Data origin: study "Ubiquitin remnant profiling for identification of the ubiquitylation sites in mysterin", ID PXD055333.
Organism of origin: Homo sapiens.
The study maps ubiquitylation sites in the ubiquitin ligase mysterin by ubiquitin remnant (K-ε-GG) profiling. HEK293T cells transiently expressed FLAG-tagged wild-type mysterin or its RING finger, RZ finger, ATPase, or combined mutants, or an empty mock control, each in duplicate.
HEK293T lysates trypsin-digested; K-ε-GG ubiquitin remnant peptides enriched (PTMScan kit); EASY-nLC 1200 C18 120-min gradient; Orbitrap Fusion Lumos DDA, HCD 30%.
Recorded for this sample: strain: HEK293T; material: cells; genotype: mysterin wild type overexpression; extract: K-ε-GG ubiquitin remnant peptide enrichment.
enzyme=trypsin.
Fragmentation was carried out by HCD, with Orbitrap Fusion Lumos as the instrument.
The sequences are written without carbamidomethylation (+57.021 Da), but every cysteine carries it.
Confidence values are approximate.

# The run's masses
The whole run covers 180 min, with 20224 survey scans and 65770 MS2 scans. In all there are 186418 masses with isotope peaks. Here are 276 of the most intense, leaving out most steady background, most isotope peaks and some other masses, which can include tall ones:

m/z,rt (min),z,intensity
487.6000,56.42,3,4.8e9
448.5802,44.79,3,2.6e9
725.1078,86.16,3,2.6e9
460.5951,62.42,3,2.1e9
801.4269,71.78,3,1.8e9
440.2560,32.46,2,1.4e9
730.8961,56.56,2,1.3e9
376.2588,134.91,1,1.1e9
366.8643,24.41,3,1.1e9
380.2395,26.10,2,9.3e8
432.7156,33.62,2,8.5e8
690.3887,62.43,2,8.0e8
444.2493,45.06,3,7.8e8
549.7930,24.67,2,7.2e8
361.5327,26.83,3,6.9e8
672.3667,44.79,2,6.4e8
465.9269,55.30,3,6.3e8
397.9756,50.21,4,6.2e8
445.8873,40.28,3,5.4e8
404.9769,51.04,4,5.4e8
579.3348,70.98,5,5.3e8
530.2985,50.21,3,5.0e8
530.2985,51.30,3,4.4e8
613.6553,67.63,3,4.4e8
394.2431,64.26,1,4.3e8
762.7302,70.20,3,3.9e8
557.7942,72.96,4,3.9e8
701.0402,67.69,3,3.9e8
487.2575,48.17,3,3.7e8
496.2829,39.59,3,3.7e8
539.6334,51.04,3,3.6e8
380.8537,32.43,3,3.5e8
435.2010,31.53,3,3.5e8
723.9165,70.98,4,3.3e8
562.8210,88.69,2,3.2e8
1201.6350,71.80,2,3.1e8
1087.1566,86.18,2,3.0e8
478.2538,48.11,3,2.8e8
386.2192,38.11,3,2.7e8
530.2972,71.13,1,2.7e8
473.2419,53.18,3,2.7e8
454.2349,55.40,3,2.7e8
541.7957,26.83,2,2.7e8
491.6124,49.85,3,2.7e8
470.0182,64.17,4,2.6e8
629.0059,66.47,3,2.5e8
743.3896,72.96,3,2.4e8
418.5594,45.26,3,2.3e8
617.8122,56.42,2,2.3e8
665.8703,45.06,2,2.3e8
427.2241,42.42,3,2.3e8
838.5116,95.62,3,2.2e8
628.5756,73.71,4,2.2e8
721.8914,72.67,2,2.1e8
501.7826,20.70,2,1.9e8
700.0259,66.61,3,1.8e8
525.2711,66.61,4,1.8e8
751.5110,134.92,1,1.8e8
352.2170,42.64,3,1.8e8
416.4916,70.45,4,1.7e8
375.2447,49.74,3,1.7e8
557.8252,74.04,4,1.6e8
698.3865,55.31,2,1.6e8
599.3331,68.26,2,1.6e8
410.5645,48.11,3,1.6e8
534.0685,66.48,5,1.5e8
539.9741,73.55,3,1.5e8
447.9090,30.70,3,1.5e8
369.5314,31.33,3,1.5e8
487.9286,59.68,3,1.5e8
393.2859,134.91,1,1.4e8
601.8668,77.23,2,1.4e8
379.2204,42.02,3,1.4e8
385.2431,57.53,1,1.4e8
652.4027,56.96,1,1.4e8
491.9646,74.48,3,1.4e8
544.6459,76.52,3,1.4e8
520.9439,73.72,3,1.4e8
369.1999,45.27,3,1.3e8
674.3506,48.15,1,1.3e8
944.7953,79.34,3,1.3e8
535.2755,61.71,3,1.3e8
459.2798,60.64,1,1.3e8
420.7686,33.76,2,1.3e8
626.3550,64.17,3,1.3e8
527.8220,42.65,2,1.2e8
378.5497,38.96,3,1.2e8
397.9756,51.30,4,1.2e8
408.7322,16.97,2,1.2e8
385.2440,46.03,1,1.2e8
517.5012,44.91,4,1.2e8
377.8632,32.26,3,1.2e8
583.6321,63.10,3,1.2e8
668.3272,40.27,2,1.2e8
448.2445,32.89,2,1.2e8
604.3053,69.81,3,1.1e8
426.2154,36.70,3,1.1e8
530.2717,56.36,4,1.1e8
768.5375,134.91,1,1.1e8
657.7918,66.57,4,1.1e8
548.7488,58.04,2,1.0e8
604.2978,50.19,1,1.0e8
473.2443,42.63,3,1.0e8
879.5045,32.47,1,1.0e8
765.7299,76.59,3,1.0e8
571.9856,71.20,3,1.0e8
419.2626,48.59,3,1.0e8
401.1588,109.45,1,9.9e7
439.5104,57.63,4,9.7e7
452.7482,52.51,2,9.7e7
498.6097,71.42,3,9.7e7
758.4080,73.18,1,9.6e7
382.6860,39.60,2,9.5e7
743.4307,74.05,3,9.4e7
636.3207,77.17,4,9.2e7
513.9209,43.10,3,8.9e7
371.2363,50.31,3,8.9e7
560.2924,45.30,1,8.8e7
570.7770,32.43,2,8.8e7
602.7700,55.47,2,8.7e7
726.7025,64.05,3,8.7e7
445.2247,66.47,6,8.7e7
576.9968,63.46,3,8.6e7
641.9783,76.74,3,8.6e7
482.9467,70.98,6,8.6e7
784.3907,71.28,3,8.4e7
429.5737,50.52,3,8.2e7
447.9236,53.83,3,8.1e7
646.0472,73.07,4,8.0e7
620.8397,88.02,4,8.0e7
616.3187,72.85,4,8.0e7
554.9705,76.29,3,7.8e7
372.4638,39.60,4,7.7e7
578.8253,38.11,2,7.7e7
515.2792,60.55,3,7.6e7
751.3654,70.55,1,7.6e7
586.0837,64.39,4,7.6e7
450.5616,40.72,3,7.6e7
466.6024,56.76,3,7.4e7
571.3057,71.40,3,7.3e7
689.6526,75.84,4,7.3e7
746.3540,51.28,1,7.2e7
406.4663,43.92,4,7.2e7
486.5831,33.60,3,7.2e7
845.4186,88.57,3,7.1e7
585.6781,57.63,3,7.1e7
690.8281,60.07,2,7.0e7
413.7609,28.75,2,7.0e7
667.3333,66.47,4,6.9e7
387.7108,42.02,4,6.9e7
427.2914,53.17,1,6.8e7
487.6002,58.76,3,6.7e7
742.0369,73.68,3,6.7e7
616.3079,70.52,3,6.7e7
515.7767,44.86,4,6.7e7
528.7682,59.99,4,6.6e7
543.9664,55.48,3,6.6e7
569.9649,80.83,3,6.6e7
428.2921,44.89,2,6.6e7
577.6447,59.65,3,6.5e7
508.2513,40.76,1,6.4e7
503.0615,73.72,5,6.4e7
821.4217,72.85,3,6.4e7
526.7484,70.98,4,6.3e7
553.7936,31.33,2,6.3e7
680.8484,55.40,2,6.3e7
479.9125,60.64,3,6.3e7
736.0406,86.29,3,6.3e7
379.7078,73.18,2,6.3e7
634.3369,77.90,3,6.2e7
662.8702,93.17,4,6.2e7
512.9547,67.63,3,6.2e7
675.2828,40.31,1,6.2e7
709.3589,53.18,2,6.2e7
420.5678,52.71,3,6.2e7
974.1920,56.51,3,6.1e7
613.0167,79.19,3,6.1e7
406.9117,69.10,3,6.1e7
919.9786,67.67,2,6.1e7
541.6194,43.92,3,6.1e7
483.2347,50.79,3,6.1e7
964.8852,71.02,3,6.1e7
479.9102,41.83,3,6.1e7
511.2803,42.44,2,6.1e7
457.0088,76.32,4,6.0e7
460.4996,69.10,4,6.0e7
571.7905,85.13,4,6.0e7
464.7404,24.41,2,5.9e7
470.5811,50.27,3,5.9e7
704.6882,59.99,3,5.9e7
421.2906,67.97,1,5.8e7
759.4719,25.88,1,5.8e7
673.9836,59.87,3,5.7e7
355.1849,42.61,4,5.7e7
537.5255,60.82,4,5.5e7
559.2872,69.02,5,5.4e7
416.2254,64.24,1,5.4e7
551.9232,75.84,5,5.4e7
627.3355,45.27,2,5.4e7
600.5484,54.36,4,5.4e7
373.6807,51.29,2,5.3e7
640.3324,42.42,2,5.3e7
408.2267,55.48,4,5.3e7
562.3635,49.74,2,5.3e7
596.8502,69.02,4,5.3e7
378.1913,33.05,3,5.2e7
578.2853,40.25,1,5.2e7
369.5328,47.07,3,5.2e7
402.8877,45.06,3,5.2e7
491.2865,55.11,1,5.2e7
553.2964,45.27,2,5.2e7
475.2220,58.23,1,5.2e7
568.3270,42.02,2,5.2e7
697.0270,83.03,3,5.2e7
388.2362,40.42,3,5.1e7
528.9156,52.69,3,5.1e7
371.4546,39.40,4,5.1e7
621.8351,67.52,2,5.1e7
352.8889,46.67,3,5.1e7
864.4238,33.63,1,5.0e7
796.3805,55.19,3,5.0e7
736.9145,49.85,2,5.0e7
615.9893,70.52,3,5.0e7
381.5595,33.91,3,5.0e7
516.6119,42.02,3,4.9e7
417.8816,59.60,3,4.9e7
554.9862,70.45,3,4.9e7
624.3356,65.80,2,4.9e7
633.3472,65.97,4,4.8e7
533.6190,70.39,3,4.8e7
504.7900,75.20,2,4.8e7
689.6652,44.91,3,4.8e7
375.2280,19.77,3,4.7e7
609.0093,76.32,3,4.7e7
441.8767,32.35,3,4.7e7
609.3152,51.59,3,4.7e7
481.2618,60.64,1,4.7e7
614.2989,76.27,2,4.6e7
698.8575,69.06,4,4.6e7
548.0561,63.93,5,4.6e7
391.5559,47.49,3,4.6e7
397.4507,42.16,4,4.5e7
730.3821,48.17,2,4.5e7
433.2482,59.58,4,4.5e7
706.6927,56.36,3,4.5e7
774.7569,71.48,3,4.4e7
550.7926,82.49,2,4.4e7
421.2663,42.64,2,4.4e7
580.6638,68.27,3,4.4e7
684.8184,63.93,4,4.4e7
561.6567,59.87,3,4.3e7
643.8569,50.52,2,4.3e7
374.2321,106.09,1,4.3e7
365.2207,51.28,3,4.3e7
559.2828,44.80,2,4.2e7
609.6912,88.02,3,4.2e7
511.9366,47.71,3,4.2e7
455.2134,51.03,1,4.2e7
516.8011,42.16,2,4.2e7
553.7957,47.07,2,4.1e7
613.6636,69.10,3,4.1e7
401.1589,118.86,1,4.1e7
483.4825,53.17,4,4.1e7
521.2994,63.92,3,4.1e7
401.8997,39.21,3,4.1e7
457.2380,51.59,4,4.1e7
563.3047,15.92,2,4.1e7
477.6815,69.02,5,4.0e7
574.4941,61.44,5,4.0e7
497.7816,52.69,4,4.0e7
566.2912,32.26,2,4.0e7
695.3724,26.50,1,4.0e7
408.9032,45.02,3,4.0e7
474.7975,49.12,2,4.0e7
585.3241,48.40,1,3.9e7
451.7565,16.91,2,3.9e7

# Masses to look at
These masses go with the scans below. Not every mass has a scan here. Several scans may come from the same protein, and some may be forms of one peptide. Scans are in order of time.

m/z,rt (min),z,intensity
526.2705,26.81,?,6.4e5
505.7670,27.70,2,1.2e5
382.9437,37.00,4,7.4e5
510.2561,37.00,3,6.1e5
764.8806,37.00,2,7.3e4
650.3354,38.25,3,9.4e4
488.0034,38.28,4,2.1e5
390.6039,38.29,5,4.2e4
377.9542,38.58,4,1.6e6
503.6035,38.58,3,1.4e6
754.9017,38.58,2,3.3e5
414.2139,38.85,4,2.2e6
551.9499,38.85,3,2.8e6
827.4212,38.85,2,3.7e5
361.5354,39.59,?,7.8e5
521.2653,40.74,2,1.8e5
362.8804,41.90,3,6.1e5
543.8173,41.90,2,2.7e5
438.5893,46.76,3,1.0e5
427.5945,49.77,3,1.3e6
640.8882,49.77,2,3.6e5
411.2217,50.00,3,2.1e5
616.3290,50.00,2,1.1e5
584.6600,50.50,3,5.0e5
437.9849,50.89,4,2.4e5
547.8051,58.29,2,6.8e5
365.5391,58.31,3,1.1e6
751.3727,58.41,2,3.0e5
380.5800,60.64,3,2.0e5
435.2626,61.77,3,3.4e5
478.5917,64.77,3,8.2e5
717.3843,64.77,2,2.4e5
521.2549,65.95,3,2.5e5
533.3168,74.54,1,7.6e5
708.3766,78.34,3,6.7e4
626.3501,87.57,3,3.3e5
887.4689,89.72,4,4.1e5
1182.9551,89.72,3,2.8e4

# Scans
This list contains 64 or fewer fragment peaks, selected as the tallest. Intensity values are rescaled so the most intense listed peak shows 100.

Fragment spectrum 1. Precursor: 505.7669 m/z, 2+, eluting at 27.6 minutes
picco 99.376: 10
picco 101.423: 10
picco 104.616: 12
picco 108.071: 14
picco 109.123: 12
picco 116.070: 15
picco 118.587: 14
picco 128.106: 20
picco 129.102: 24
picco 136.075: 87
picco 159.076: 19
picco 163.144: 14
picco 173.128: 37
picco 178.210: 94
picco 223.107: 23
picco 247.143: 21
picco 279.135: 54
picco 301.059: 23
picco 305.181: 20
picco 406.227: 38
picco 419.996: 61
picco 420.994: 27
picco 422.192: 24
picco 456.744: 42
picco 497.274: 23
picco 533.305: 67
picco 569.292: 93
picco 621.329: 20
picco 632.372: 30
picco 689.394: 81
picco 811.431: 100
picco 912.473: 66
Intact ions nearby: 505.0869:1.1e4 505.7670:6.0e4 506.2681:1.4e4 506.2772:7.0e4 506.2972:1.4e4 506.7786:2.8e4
Candidates, best first:
* ASYGVSK(+114.04)GK [95%]
* ASYGVSKGK(+114.04) [5%]
Positional isomers that this scan does not fully resolve.
From: Heterogeneous nuclear ribonucleoprotein U (HNRNPU, Q00839)
Fragment ions for the first candidate: 129.102 y1-H2O, 136.075 Y immonium, 159.076 b2, 533.305 y4, 632.372 y5, 689.394 y6

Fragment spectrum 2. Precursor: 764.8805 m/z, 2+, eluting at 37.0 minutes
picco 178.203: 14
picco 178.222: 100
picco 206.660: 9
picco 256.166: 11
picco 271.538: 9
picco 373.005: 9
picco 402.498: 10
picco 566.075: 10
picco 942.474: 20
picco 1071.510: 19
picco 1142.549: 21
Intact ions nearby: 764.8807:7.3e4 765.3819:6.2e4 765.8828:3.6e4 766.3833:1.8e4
Candidates, best first:
* ALAMAESTEK(+114.04)HAR [90%]
From: E3 ubiquitin-protein ligase HUWE1 (HUWE1, Q7Z6Z7)
Fragment ions: 256.166 b3, 942.474 y7, 1071.510 y8, 1142.549 y9

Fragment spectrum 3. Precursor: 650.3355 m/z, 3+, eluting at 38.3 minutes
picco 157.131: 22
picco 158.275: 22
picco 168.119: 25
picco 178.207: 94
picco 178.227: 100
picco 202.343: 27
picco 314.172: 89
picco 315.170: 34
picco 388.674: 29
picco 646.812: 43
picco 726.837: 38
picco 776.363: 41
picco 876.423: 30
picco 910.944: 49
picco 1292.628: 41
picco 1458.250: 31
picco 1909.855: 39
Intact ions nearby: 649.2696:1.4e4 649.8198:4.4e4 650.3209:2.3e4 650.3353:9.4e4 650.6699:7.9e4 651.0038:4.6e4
Candidates, best first:
* KAVVVCPK(+114.04)DEDYKQR [65%]
* KAVVVCPKDEDYK(+114.04)QR [25%]
Positional isomers that this scan does not fully resolve.
From: Heterogeneous nuclear ribonucleoprotein U (HNRNPU, Q00839)
Fragment ions for the first candidate: 646.812 y9²⁺, 726.837 y10²⁺, 776.363 y11²⁺, 910.944 y14²⁺, 1292.628 y9

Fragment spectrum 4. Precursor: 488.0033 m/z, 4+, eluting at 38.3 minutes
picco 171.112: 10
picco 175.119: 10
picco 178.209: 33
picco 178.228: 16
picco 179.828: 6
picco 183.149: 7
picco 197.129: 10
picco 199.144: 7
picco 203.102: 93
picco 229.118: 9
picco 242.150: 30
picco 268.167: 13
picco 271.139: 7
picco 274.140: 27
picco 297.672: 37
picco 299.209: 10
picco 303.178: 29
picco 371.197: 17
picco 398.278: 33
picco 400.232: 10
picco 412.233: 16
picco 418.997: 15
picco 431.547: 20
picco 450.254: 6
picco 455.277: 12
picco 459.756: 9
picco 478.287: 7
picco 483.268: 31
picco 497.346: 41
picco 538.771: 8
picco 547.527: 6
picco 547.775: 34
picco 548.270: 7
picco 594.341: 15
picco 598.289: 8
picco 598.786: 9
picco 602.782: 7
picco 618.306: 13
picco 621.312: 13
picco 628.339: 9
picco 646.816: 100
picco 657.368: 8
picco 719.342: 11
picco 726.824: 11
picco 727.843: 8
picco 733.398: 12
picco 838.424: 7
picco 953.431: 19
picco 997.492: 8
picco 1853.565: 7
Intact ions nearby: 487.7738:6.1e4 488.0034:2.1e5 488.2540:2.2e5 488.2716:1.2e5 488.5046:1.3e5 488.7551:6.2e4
Candidates, best first:
* KAVVVCPK(+114.04)DEDYKQR [99%]
From: Heterogeneous nuclear ribonucleoprotein U (HNRNPU, Q00839)
Fragment ions: 171.112 internal AV, 175.119 y1, 199.144 internal VV, 297.672 y4²⁺, 299.209 b3, 303.178 y2, 371.197 b9³⁺, 398.278 b4, 431.547 y9³⁺, 497.346 b5, 594.341 y4, 598.289 y8²⁺, 598.786 y8²⁺ M+1, 646.816 y9²⁺, 657.368 b6, 726.824 y10²⁺, 953.431 y7

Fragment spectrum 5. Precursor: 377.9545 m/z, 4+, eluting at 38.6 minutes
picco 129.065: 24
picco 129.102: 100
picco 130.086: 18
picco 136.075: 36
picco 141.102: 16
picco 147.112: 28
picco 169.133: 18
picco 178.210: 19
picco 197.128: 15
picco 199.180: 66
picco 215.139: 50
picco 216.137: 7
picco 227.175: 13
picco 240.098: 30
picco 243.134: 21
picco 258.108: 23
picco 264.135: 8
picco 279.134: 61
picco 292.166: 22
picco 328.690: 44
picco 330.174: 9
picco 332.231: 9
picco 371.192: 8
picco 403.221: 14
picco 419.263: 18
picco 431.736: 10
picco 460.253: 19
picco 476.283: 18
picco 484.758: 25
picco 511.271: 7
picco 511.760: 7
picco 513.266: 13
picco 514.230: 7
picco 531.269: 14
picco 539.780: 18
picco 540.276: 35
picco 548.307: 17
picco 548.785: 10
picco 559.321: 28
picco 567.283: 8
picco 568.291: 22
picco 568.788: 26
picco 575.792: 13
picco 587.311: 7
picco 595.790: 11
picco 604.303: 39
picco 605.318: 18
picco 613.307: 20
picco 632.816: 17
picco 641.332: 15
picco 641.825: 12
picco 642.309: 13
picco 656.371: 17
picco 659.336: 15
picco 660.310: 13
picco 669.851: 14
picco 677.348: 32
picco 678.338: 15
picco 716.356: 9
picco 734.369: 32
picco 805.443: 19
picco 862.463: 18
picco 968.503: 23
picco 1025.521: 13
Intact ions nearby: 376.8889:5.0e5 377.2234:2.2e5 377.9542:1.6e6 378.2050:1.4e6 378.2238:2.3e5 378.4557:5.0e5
Candidates, best first:
* LLEQYKEESK(+114.04)K [99%]
From: Heterogeneous nuclear ribonucleoprotein U (HNRNPU, Q00839)
Fragment ions: 129.102 y1-H2O, 130.086 y1-NH3, 136.075 Y immonium, 147.112 y1, 199.180 a2, 227.175 b2, 371.192 internal LEQ, 431.736 y6²⁺, 476.283 y3, 513.266 y7²⁺, 568.291 y8-H2O²⁺, 568.788 y8-NH3²⁺, 587.311 y4-H2O, 632.816 y9-H2O²⁺, 641.825 y9²⁺, 716.356 y5-H2O, 734.369 y5, 862.463 y6, 1025.521 y7

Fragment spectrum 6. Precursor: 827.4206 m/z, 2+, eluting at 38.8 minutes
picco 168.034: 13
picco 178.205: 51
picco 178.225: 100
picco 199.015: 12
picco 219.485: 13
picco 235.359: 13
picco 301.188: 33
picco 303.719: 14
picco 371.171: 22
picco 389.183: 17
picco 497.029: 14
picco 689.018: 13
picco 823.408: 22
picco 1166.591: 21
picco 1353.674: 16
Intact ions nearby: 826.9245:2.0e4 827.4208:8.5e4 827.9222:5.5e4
Candidates, best first:
* TTWVTK(+114.04)HAAENPGK [90%]
From: Heterogeneous nuclear ribonucleoprotein U (HNRNPU, Q00839)
Fragment ions: 301.188 y3, 371.171 b3-H2O, 389.183 b3, 823.408 y8, 1166.591 y10, 1353.674 b11

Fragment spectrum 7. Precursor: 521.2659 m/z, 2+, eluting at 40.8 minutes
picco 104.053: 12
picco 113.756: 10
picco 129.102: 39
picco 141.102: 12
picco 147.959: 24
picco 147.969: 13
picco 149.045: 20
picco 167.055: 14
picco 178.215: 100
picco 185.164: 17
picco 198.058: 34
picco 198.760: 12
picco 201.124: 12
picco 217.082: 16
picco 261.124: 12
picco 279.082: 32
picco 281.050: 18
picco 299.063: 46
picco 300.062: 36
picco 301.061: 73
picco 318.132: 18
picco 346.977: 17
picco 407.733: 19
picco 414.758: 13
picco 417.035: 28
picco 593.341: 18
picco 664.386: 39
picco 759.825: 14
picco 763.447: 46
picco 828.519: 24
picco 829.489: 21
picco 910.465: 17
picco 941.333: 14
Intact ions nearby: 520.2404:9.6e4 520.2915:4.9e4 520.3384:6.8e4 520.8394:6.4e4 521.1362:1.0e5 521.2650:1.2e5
Candidates, best first:
* M(+15.99)MVAGFK(+114.04)K [55%]
* MM(+15.99)VAGFK(+114.04)K [35%]
Positional isomers that this scan does not fully resolve.
From: Heterogeneous nuclear ribonucleoprotein U (HNRNPU, Q00839)
Fragment ions for the first candidate: 104.053 M immonium, 129.102 y1-H2O, 279.082 b2, 593.341 y4, 664.386 y5, 763.447 y6

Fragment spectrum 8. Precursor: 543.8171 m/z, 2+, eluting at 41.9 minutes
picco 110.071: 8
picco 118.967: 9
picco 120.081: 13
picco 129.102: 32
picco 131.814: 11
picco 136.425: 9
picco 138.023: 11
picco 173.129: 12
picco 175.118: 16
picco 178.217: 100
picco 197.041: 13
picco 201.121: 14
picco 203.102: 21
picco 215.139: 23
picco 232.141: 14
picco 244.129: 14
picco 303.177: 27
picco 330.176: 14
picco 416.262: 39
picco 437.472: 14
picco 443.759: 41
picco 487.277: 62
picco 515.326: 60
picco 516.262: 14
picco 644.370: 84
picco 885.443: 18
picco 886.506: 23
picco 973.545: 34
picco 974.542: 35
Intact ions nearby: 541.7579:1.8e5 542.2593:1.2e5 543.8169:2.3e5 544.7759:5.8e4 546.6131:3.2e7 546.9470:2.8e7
Candidates, best first:
* ISK(+114.04)EVLAGR [99%]
From: Heterogeneous nuclear ribonucleoprotein U (HNRNPU, Q00839)
Fragment ions: 173.129 a2, 175.118 y1, 201.121 b2, 232.141 y2, 303.177 y3, 330.176 internal SK(+114.04), 416.262 y4, 443.759 y7²⁺, 487.277 y8²⁺, 515.326 y5, 644.370 y6, 886.506 y7, 973.545 y8, 974.542 y8 M+1

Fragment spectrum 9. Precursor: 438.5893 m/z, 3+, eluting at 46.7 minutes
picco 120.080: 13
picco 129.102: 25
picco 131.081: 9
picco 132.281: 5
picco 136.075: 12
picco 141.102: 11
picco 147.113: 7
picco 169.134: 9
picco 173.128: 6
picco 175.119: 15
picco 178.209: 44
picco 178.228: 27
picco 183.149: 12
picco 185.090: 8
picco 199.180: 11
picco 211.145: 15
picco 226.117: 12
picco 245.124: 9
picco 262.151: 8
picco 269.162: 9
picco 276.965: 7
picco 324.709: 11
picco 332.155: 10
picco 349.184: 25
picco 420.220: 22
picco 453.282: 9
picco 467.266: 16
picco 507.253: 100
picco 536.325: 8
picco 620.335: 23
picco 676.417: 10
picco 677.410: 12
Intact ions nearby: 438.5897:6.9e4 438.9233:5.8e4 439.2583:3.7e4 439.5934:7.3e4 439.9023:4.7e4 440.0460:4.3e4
Candidates, best first:
* QIK(+114.04)PLLSASSR [99%]
From: E3 ubiquitin-protein ligase HUWE1 (HUWE1, Q7Z6Z7)
Fragment ions: 175.119 y1, 183.149 internal PL-CO, 211.145 internal PL, 245.124 y2-NH3, 262.151 y2, 332.155 y3-NH3, 349.184 y3, 420.220 y4, 453.282 internal IK(+114.04)P, 467.266 b3-NH3, 507.253 y5, 620.335 y6, 676.417 b5-H2O

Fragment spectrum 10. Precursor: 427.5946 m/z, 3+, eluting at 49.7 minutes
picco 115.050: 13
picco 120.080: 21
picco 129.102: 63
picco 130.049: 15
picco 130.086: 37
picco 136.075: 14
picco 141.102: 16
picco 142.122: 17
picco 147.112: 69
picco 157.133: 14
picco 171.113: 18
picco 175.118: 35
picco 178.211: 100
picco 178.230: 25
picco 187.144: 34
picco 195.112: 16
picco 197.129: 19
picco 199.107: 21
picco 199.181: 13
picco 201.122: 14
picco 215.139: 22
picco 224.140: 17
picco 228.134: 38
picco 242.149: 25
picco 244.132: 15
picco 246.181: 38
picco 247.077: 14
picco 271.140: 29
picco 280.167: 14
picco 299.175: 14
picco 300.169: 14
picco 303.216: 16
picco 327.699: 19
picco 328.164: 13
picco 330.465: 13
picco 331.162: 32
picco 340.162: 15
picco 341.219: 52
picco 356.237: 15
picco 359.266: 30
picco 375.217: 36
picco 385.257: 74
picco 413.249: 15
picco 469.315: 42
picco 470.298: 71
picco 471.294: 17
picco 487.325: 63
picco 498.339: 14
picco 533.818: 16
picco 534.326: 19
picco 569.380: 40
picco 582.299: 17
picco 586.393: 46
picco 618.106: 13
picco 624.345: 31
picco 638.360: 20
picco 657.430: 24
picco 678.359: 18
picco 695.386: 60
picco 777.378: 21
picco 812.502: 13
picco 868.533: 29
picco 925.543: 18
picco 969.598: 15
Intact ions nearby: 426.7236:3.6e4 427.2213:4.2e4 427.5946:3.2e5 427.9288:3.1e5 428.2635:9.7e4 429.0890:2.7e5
Candidates, best first:
* IK(+114.04)GPNAVQLVK [99%]
From: E3 ubiquitin-protein ligase HUWE1 (HUWE1, Q7Z6Z7)
Fragment ions: 129.102 y1-H2O, 130.086 y1-NH3, 147.112 y1, 246.181 y2, 340.162 internal GPNA, 341.219 internal VQL, 359.266 y3, 385.257 a3, 413.249 b3, 469.315 y4-H2O, 470.298 y4-NH3, 487.325 y4, 586.393 y5, 624.345 b5, 657.430 y6, 678.359 b6-NH3, 695.386 b6, 868.533 y8, 925.543 y9

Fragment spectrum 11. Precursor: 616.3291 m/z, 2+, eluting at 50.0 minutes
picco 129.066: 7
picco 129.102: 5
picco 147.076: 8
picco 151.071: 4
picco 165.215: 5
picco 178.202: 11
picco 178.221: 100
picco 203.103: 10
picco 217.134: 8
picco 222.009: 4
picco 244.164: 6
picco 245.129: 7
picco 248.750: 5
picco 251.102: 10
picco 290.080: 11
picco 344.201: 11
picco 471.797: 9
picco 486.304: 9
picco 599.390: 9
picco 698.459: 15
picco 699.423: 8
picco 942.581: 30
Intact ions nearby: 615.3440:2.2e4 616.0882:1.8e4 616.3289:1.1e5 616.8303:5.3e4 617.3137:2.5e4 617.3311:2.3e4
Candidates, best first:
* ECPFVIK(+114.04)PK [98%]
From: E3 ubiquitin-protein ligase HUWE1 (HUWE1, Q7Z6Z7)
Fragment ions: 129.102 y1-H2O, 244.164 y2, 290.080 b2, 344.201 internal PFV, 471.797 y7²⁺, 486.304 y3, 599.390 y4, 698.459 y5, 699.423 internal PFVIK(+114.04), 942.581 y7

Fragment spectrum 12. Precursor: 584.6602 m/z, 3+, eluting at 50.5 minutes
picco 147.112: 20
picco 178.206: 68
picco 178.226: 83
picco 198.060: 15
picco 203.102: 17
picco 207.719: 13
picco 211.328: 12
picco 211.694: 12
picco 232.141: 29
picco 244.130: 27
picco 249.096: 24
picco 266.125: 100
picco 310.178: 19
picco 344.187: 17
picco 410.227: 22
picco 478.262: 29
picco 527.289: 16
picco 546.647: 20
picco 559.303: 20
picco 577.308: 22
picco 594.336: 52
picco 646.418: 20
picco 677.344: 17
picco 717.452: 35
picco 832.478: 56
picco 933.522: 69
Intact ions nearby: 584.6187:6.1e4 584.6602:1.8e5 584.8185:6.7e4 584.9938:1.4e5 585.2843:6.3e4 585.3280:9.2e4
Candidates, best first:
* HQPTLK(+114.04)TDATTAIIK [99%]
From: E3 ubiquitin-protein ligase HUWE1 (HUWE1, Q7Z6Z7)
Fragment ions: 147.112 y1, 203.102 internal TT, 249.096 b2-NH3, 266.125 b2, 410.227 b6²⁺, 559.303 b5-H2O, 577.308 b5, 646.418 y6, 717.452 y7, 832.478 y8, 933.522 y9

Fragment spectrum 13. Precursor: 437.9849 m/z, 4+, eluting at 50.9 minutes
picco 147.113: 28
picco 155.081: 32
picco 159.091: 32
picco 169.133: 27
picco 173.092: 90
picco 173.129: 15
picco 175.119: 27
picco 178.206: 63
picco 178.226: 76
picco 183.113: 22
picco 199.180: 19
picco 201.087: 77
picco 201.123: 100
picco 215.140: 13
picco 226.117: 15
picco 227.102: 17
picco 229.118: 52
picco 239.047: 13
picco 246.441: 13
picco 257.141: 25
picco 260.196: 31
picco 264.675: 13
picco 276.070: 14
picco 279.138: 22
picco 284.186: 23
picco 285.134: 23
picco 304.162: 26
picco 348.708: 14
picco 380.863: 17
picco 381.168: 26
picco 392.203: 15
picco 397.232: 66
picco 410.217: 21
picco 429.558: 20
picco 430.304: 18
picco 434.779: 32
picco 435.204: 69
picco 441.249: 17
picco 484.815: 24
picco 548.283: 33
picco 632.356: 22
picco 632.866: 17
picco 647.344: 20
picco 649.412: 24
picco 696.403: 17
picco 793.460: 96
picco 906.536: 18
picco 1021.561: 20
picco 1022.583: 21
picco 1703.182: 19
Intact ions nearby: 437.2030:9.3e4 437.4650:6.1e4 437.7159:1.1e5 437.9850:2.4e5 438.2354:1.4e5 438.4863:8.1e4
Candidates, best first:
* AEVEGK(+114.04)DLPEHAVLK [99%]
From: Heterogeneous nuclear ribonucleoprotein U (HNRNPU, Q00839)
Fragment ions: 147.113 y1, 173.092 a2, 201.087 b2, 260.196 y2, 284.186 y5²⁺, 348.708 y6²⁺, 397.232 y7²⁺, 430.304 y4, 632.356 y10²⁺, 696.403 y6, 793.460 y7, 906.536 y8, 1021.561 y9

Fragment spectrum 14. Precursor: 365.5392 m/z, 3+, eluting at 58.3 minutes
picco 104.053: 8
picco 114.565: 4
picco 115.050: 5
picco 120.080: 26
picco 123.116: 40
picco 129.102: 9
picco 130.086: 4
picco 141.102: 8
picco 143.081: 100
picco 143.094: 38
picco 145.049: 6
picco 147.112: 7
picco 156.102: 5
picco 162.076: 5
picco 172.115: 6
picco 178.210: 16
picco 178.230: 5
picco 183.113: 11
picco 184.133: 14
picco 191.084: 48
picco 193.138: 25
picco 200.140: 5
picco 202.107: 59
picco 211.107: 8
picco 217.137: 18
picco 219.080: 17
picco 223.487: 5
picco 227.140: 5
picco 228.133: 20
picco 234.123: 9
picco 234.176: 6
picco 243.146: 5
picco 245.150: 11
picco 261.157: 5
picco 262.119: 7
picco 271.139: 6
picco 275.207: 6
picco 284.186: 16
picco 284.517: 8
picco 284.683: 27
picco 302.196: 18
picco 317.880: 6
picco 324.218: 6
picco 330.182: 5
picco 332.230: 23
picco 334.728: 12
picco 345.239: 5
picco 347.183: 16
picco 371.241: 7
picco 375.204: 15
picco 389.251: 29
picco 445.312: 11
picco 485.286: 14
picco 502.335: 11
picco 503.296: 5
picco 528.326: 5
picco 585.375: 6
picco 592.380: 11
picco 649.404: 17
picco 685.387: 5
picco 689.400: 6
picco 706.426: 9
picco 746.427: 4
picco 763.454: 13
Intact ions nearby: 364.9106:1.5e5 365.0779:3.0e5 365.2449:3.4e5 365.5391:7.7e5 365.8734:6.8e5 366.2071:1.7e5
Candidates, best first:
* SMLNFLK(+114.04)K [99%]
From: E3 ubiquitin-protein ligase HUWE1 (HUWE1, Q7Z6Z7)
Fragment ions: 104.053 M immonium, 120.080 F immonium, 129.102 y1-H2O, 130.086 y1-NH3, 147.112 y1, 191.084 a2, 219.080 b2, 371.241 y2-H2O, 375.204 internal LNF, 389.251 y2, 502.335 y3, 503.296 internal FLK(+114.04), 649.404 y4, 746.427 y5-NH3, 763.454 y5

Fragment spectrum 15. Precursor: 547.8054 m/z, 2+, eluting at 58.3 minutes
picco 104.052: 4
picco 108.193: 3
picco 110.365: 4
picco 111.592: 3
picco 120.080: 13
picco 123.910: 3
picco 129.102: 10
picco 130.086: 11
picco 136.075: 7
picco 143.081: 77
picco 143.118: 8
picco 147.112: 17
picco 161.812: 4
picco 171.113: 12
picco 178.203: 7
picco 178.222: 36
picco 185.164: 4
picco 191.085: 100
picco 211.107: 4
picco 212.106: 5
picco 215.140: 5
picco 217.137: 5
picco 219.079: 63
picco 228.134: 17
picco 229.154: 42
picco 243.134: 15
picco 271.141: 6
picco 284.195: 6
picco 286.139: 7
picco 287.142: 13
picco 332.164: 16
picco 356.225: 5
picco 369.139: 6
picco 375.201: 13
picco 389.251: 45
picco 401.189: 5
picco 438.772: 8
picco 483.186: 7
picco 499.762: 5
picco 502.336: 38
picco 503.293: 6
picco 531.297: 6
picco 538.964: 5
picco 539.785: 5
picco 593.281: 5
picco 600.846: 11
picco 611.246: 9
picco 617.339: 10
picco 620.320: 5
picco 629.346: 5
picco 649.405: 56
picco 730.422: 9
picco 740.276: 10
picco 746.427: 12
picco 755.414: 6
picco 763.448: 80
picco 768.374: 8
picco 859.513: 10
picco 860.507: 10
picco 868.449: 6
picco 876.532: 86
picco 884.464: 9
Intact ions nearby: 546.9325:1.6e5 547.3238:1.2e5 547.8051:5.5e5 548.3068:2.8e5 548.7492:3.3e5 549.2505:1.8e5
Same neutral mass as scan 14, in a different charge state and at about the same time. The peaks in common include that scan's b2, y1, y2, y3, y4 and y5.
Candidates, best first:
* SMLNFLK(+114.04)K [99%]
From: E3 ubiquitin-protein ligase HUWE1 (HUWE1, Q7Z6Z7)
Fragment ions: 104.052 M immonium, 120.080 F immonium, 129.102 y1-H2O, 130.086 y1-NH3, 147.112 y1, 191.085 a2, 219.079 b2, 228.134 internal LN, 332.164 b3, 375.201 internal LNF, 389.251 y2, 438.772 y6²⁺, 502.336 y3, 593.281 b5, 617.339 internal NFLK(+114.04), 649.405 y4, 746.427 y5-NH3, 763.448 y5, 859.513 y6-NH3, 876.532 y6

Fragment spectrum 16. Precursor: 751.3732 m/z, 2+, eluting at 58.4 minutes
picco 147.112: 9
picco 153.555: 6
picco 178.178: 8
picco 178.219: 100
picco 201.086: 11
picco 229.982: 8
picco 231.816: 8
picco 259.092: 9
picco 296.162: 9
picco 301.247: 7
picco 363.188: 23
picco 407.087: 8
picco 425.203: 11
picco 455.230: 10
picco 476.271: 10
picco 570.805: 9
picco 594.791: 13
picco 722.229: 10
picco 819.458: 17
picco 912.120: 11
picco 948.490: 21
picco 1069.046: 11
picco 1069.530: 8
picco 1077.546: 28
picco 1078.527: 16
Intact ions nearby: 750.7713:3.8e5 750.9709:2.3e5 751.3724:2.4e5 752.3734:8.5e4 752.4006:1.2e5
Candidates, best first:
* (-17.03)-QLAEEETK(+114.04)ITDK [99%]
From: E3 ubiquitin-protein ligase HUWE1 (HUWE1, Q7Z6Z7)
Fragment ions: 147.112 y1, 296.162 b3, 363.188 y3, 425.203 b4, 476.271 y4, 594.791 y9-H2O²⁺, 819.458 y6, 948.490 y7, 1077.546 y8

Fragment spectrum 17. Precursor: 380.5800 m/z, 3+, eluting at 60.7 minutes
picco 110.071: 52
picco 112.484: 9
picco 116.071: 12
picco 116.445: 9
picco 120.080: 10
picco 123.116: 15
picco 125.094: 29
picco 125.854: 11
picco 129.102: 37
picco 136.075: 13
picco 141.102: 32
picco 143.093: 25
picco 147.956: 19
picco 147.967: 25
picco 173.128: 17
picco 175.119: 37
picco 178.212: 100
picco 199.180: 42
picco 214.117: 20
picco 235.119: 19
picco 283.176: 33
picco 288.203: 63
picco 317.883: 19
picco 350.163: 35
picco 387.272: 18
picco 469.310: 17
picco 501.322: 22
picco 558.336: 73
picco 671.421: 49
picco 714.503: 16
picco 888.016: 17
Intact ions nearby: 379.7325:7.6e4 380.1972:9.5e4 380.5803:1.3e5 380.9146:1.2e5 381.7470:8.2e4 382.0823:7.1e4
Candidates, best first:
* LLK(+114.04)LGNVLR [99%]
From: F-box/WD repeat-containing protein 8 (FBXW8, Q8N3Y1)
Fragment ions: 175.119 y1, 199.180 a2, 288.203 y2, 387.272 y3, 469.310 b3, 558.336 y5, 671.421 y6

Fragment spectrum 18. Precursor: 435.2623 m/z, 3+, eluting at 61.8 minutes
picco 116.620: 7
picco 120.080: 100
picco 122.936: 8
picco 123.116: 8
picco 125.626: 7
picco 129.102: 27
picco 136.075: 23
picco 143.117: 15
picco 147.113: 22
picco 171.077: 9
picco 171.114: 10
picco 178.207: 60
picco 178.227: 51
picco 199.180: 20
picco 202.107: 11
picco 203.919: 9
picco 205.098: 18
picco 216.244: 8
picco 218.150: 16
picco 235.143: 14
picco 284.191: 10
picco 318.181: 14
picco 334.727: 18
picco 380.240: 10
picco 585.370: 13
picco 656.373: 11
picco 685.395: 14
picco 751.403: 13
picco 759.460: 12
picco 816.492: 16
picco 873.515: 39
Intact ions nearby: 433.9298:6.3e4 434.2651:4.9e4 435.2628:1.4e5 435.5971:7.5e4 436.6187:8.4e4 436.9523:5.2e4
Candidates, best first:
* FGLLGGSK(+114.04)VLAK [99%]
From: 1-acyl-sn-glycerol-3-phosphate acyltransferase delta (AGPAT4, Q9NRZ5)
Fragment ions: 120.080 F immonium, 129.102 y1-H2O, 143.117 internal GL-CO, 147.113 y1, 171.114 internal GL, 205.098 b2, 218.150 y2, 318.181 b3, 380.240 y6²⁺, 816.492 y7, 873.515 y8

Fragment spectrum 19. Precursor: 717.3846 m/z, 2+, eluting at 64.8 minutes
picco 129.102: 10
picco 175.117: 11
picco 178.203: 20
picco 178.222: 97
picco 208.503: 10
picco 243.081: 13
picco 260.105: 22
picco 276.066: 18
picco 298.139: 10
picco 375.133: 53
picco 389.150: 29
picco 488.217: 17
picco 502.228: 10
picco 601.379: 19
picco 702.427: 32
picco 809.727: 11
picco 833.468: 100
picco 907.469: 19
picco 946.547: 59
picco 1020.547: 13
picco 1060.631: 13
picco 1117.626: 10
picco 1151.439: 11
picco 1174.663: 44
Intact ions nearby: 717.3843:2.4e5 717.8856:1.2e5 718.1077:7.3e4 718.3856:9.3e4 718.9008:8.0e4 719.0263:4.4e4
Candidates, best first:
* VCDLIMTAIK(+114.04)R [99%]
From: E3 ubiquitin-protein ligase HUWE1 (HUWE1, Q7Z6Z7)
Fragment ions: 175.117 y1, 260.105 b2, 276.066 internal CD, 375.133 b3, 389.150 internal CDL, 488.217 b4, 601.379 y4, 702.427 y5, 833.468 y6, 946.547 y7, 1174.663 y9

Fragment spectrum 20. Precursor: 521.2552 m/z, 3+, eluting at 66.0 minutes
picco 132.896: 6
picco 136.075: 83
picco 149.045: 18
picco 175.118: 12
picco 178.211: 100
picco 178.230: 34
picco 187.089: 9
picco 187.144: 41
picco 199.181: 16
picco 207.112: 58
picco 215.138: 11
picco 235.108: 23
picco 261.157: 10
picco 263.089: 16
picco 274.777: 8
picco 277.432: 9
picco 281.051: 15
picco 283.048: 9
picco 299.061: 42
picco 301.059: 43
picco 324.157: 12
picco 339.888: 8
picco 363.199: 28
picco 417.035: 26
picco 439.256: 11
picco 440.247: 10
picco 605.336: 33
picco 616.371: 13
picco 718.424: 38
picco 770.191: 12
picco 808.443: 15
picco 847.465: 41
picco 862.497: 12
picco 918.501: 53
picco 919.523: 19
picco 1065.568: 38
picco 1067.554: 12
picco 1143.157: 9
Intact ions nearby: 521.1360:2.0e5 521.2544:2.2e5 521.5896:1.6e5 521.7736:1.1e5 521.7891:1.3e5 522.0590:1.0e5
Candidates, best first:
* YAMMFAELK(+114.04)STR [99%]
From: E3 ubiquitin-protein ligase HUWE1 (HUWE1, Q7Z6Z7)
Fragment ions: 136.075 Y immonium, 175.118 y1, 207.112 a2, 235.108 b2, 263.089 internal MM, 363.199 y3, 605.336 y4, 718.424 y5, 847.465 y6, 918.501 y7, 1065.568 y8

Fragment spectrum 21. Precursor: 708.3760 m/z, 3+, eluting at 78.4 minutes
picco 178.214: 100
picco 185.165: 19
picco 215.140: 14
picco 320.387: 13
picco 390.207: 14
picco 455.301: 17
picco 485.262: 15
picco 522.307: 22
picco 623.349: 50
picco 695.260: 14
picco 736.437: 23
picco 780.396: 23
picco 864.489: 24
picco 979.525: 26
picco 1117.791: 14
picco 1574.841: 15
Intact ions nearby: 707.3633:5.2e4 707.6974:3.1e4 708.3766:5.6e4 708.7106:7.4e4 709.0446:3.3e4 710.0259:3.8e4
Candidates, best first:
* VIK(+114.04)FLGDEQDQITFVTR [90%]
From: E3 ubiquitin-protein ligase HUWE1 (HUWE1, Q7Z6Z7)
Fragment ions: 185.165 a2, 215.140 internal IT, 455.301 b3, 522.307 y4, 623.349 y5, 736.437 y6, 864.489 y7, 979.525 y8

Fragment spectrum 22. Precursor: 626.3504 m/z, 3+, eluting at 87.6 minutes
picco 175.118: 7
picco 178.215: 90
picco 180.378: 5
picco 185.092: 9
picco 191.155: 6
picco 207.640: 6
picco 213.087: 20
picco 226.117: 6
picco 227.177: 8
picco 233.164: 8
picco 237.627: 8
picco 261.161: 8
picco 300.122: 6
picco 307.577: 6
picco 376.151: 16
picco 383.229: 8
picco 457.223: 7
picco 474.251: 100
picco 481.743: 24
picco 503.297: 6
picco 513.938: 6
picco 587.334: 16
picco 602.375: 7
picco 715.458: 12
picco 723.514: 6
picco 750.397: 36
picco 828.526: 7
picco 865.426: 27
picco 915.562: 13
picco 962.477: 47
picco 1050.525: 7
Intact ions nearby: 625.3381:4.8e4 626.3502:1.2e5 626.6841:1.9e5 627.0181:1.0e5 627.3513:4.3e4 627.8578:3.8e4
Candidates, best first:
* LFK(+114.04)VLLSPDYLPAMR [99%]
From: E3 ubiquitin-protein ligase HUWE1 (HUWE1, Q7Z6Z7)
Fragment ions: 175.118 y1, 185.092 internal SP, 213.087 internal PD, 227.177 internal LL, 233.164 a2, 237.627 y4²⁺, 261.161 b2, 300.122 internal SPD, 376.151 internal PDY, 457.223 y4-NH3, 474.251 y4, 481.743 y8²⁺, 503.297 b3, 587.334 y5, 602.375 b4, 715.458 b5, 750.397 y6, 828.526 b6, 865.426 y7, 915.562 b7, 962.477 y8

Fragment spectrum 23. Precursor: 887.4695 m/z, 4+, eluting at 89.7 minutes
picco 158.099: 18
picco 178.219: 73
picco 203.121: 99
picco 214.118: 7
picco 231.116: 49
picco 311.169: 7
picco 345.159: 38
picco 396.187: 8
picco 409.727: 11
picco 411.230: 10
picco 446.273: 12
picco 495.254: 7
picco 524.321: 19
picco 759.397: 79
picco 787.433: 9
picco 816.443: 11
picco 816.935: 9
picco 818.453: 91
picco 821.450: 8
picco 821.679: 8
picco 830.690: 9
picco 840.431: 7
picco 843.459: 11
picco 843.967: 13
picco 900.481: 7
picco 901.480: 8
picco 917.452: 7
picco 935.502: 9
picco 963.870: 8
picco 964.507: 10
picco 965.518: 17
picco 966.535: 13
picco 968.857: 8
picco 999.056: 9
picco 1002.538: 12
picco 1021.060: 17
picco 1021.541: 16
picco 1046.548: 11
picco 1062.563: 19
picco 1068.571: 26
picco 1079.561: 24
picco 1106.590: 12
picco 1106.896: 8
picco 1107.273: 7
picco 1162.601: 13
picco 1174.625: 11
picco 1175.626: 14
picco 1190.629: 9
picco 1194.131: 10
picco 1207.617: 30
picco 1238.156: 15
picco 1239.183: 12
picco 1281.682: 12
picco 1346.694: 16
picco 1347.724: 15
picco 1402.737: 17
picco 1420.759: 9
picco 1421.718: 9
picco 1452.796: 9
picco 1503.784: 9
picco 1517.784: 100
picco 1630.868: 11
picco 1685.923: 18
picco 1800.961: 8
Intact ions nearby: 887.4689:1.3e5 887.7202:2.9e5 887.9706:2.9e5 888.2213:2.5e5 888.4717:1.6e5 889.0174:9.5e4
Candidates, best first:
* MVNPTTVLESPHSLPAK(+114.04)LPGGVQNFPQFSALR [90%]
From: E3 ubiquitin-protein ligase HUWE1 (HUWE1, Q7Z6Z7)
Fragment ions: 203.121 a2, 214.118 internal VN, 231.116 b2, 311.169 internal VNP, 345.159 b3, 409.727 y7²⁺, 446.273 y4, 524.321 internal LPAK(+114.04), 759.397 y14²⁺, 818.453 y7, 935.502 y25³⁺, 965.518 y8, 1021.060 y18²⁺, 1079.561 y9, 1207.617 y10, 1238.156 y22²⁺, 1281.682 y23²⁺, 1346.694 y12-NH3, 1402.737 y25²⁺, 1517.784 y14, 1630.868 y15

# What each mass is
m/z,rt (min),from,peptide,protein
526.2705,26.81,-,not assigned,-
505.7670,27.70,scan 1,ASYGVSK(+114.04)GK (site uncertain),HNRNPU
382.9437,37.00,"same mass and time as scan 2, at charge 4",ALAMAESTEK(+114.04)HAR,HUWE1
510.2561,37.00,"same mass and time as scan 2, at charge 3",ALAMAESTEK(+114.04)HAR,HUWE1
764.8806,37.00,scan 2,ALAMAESTEK(+114.04)HAR,HUWE1
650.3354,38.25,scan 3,KAVVVCPK(+114.04)DEDYKQR (site uncertain),HNRNPU
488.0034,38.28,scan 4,KAVVVCPK(+114.04)DEDYKQR,HNRNPU
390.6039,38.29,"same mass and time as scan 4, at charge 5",KAVVVCPK(+114.04)DEDYKQR,HNRNPU
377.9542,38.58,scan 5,LLEQYKEESK(+114.04)K,HNRNPU
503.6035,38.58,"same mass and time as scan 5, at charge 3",LLEQYKEESK(+114.04)K,HNRNPU
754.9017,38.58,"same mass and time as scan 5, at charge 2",LLEQYKEESK(+114.04)K,HNRNPU
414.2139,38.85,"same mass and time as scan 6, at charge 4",TTWVTK(+114.04)HAAENPGK,HNRNPU
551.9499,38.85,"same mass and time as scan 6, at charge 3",TTWVTK(+114.04)HAAENPGK,HNRNPU
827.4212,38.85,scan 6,TTWVTK(+114.04)HAAENPGK,HNRNPU
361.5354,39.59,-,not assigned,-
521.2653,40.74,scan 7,M(+15.99)MVAGFK(+114.04)K (site uncertain),HNRNPU
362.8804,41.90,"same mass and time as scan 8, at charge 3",ISK(+114.04)EVLAGR,HNRNPU
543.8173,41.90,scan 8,ISK(+114.04)EVLAGR,HNRNPU
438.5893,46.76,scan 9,QIK(+114.04)PLLSASSR,HUWE1
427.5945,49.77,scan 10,IK(+114.04)GPNAVQLVK,HUWE1
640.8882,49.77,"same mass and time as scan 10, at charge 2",IK(+114.04)GPNAVQLVK,HUWE1
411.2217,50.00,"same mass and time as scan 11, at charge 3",ECPFVIK(+114.04)PK,HUWE1
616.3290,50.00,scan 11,ECPFVIK(+114.04)PK,HUWE1
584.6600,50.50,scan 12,HQPTLK(+114.04)TDATTAIIK,HUWE1
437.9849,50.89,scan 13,AEVEGK(+114.04)DLPEHAVLK,HNRNPU
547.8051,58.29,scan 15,SMLNFLK(+114.04)K,HUWE1
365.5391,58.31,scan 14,SMLNFLK(+114.04)K,HUWE1
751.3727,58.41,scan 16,(-17.03)-QLAEEETK(+114.04)ITDK,HUWE1
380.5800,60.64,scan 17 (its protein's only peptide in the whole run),LLK(+114.04)LGNVLR,FBXW8 (rests on one peptide)
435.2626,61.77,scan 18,FGLLGGSK(+114.04)VLAK,AGPAT4
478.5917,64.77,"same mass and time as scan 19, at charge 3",VCDLIMTAIK(+114.04)R,HUWE1
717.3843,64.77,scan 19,VCDLIMTAIK(+114.04)R,HUWE1
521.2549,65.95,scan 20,YAMMFAELK(+114.04)STR,HUWE1
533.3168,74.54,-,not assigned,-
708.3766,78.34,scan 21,VIK(+114.04)FLGDEQDQITFVTR,HUWE1
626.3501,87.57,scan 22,LFK(+114.04)VLLSPDYLPAMR,HUWE1
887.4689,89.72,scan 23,MVNPTTVLESPHSLPAK(+114.04)LPGGVQNFPQFSALR,HUWE1
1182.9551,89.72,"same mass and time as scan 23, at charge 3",MVNPTTVLESPHSLPAK(+114.04)LPGGVQNFPQFSALR,HUWE1

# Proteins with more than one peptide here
- Scans 1, 3, 4, 5, 6, 7, 8 and 13: 7 peptides of Heterogeneous nuclear ribonucleoprotein U (HNRNPU, Q00839). These scans cover residues 325-333, 434-442, 511-524, 537-544, 602-616, 621-635 and 665-675 of its 825 residues.
- Scans 2, 9, 10, 11, 12, 14, 15, 16, 19, 20, 21, 22 and 23: 12 peptides of E3 ubiquitin-protein ligase HUWE1 (HUWE1, Q7Z6Z7). These scans cover residues 415-431, 470-478, 510-517, 630-644, 669-683, 1048-1058, 1209-1240, 1461-1471, 1791-1802, 1916-1926, 2163-2175 and 2696-2707 of its 4374 residues.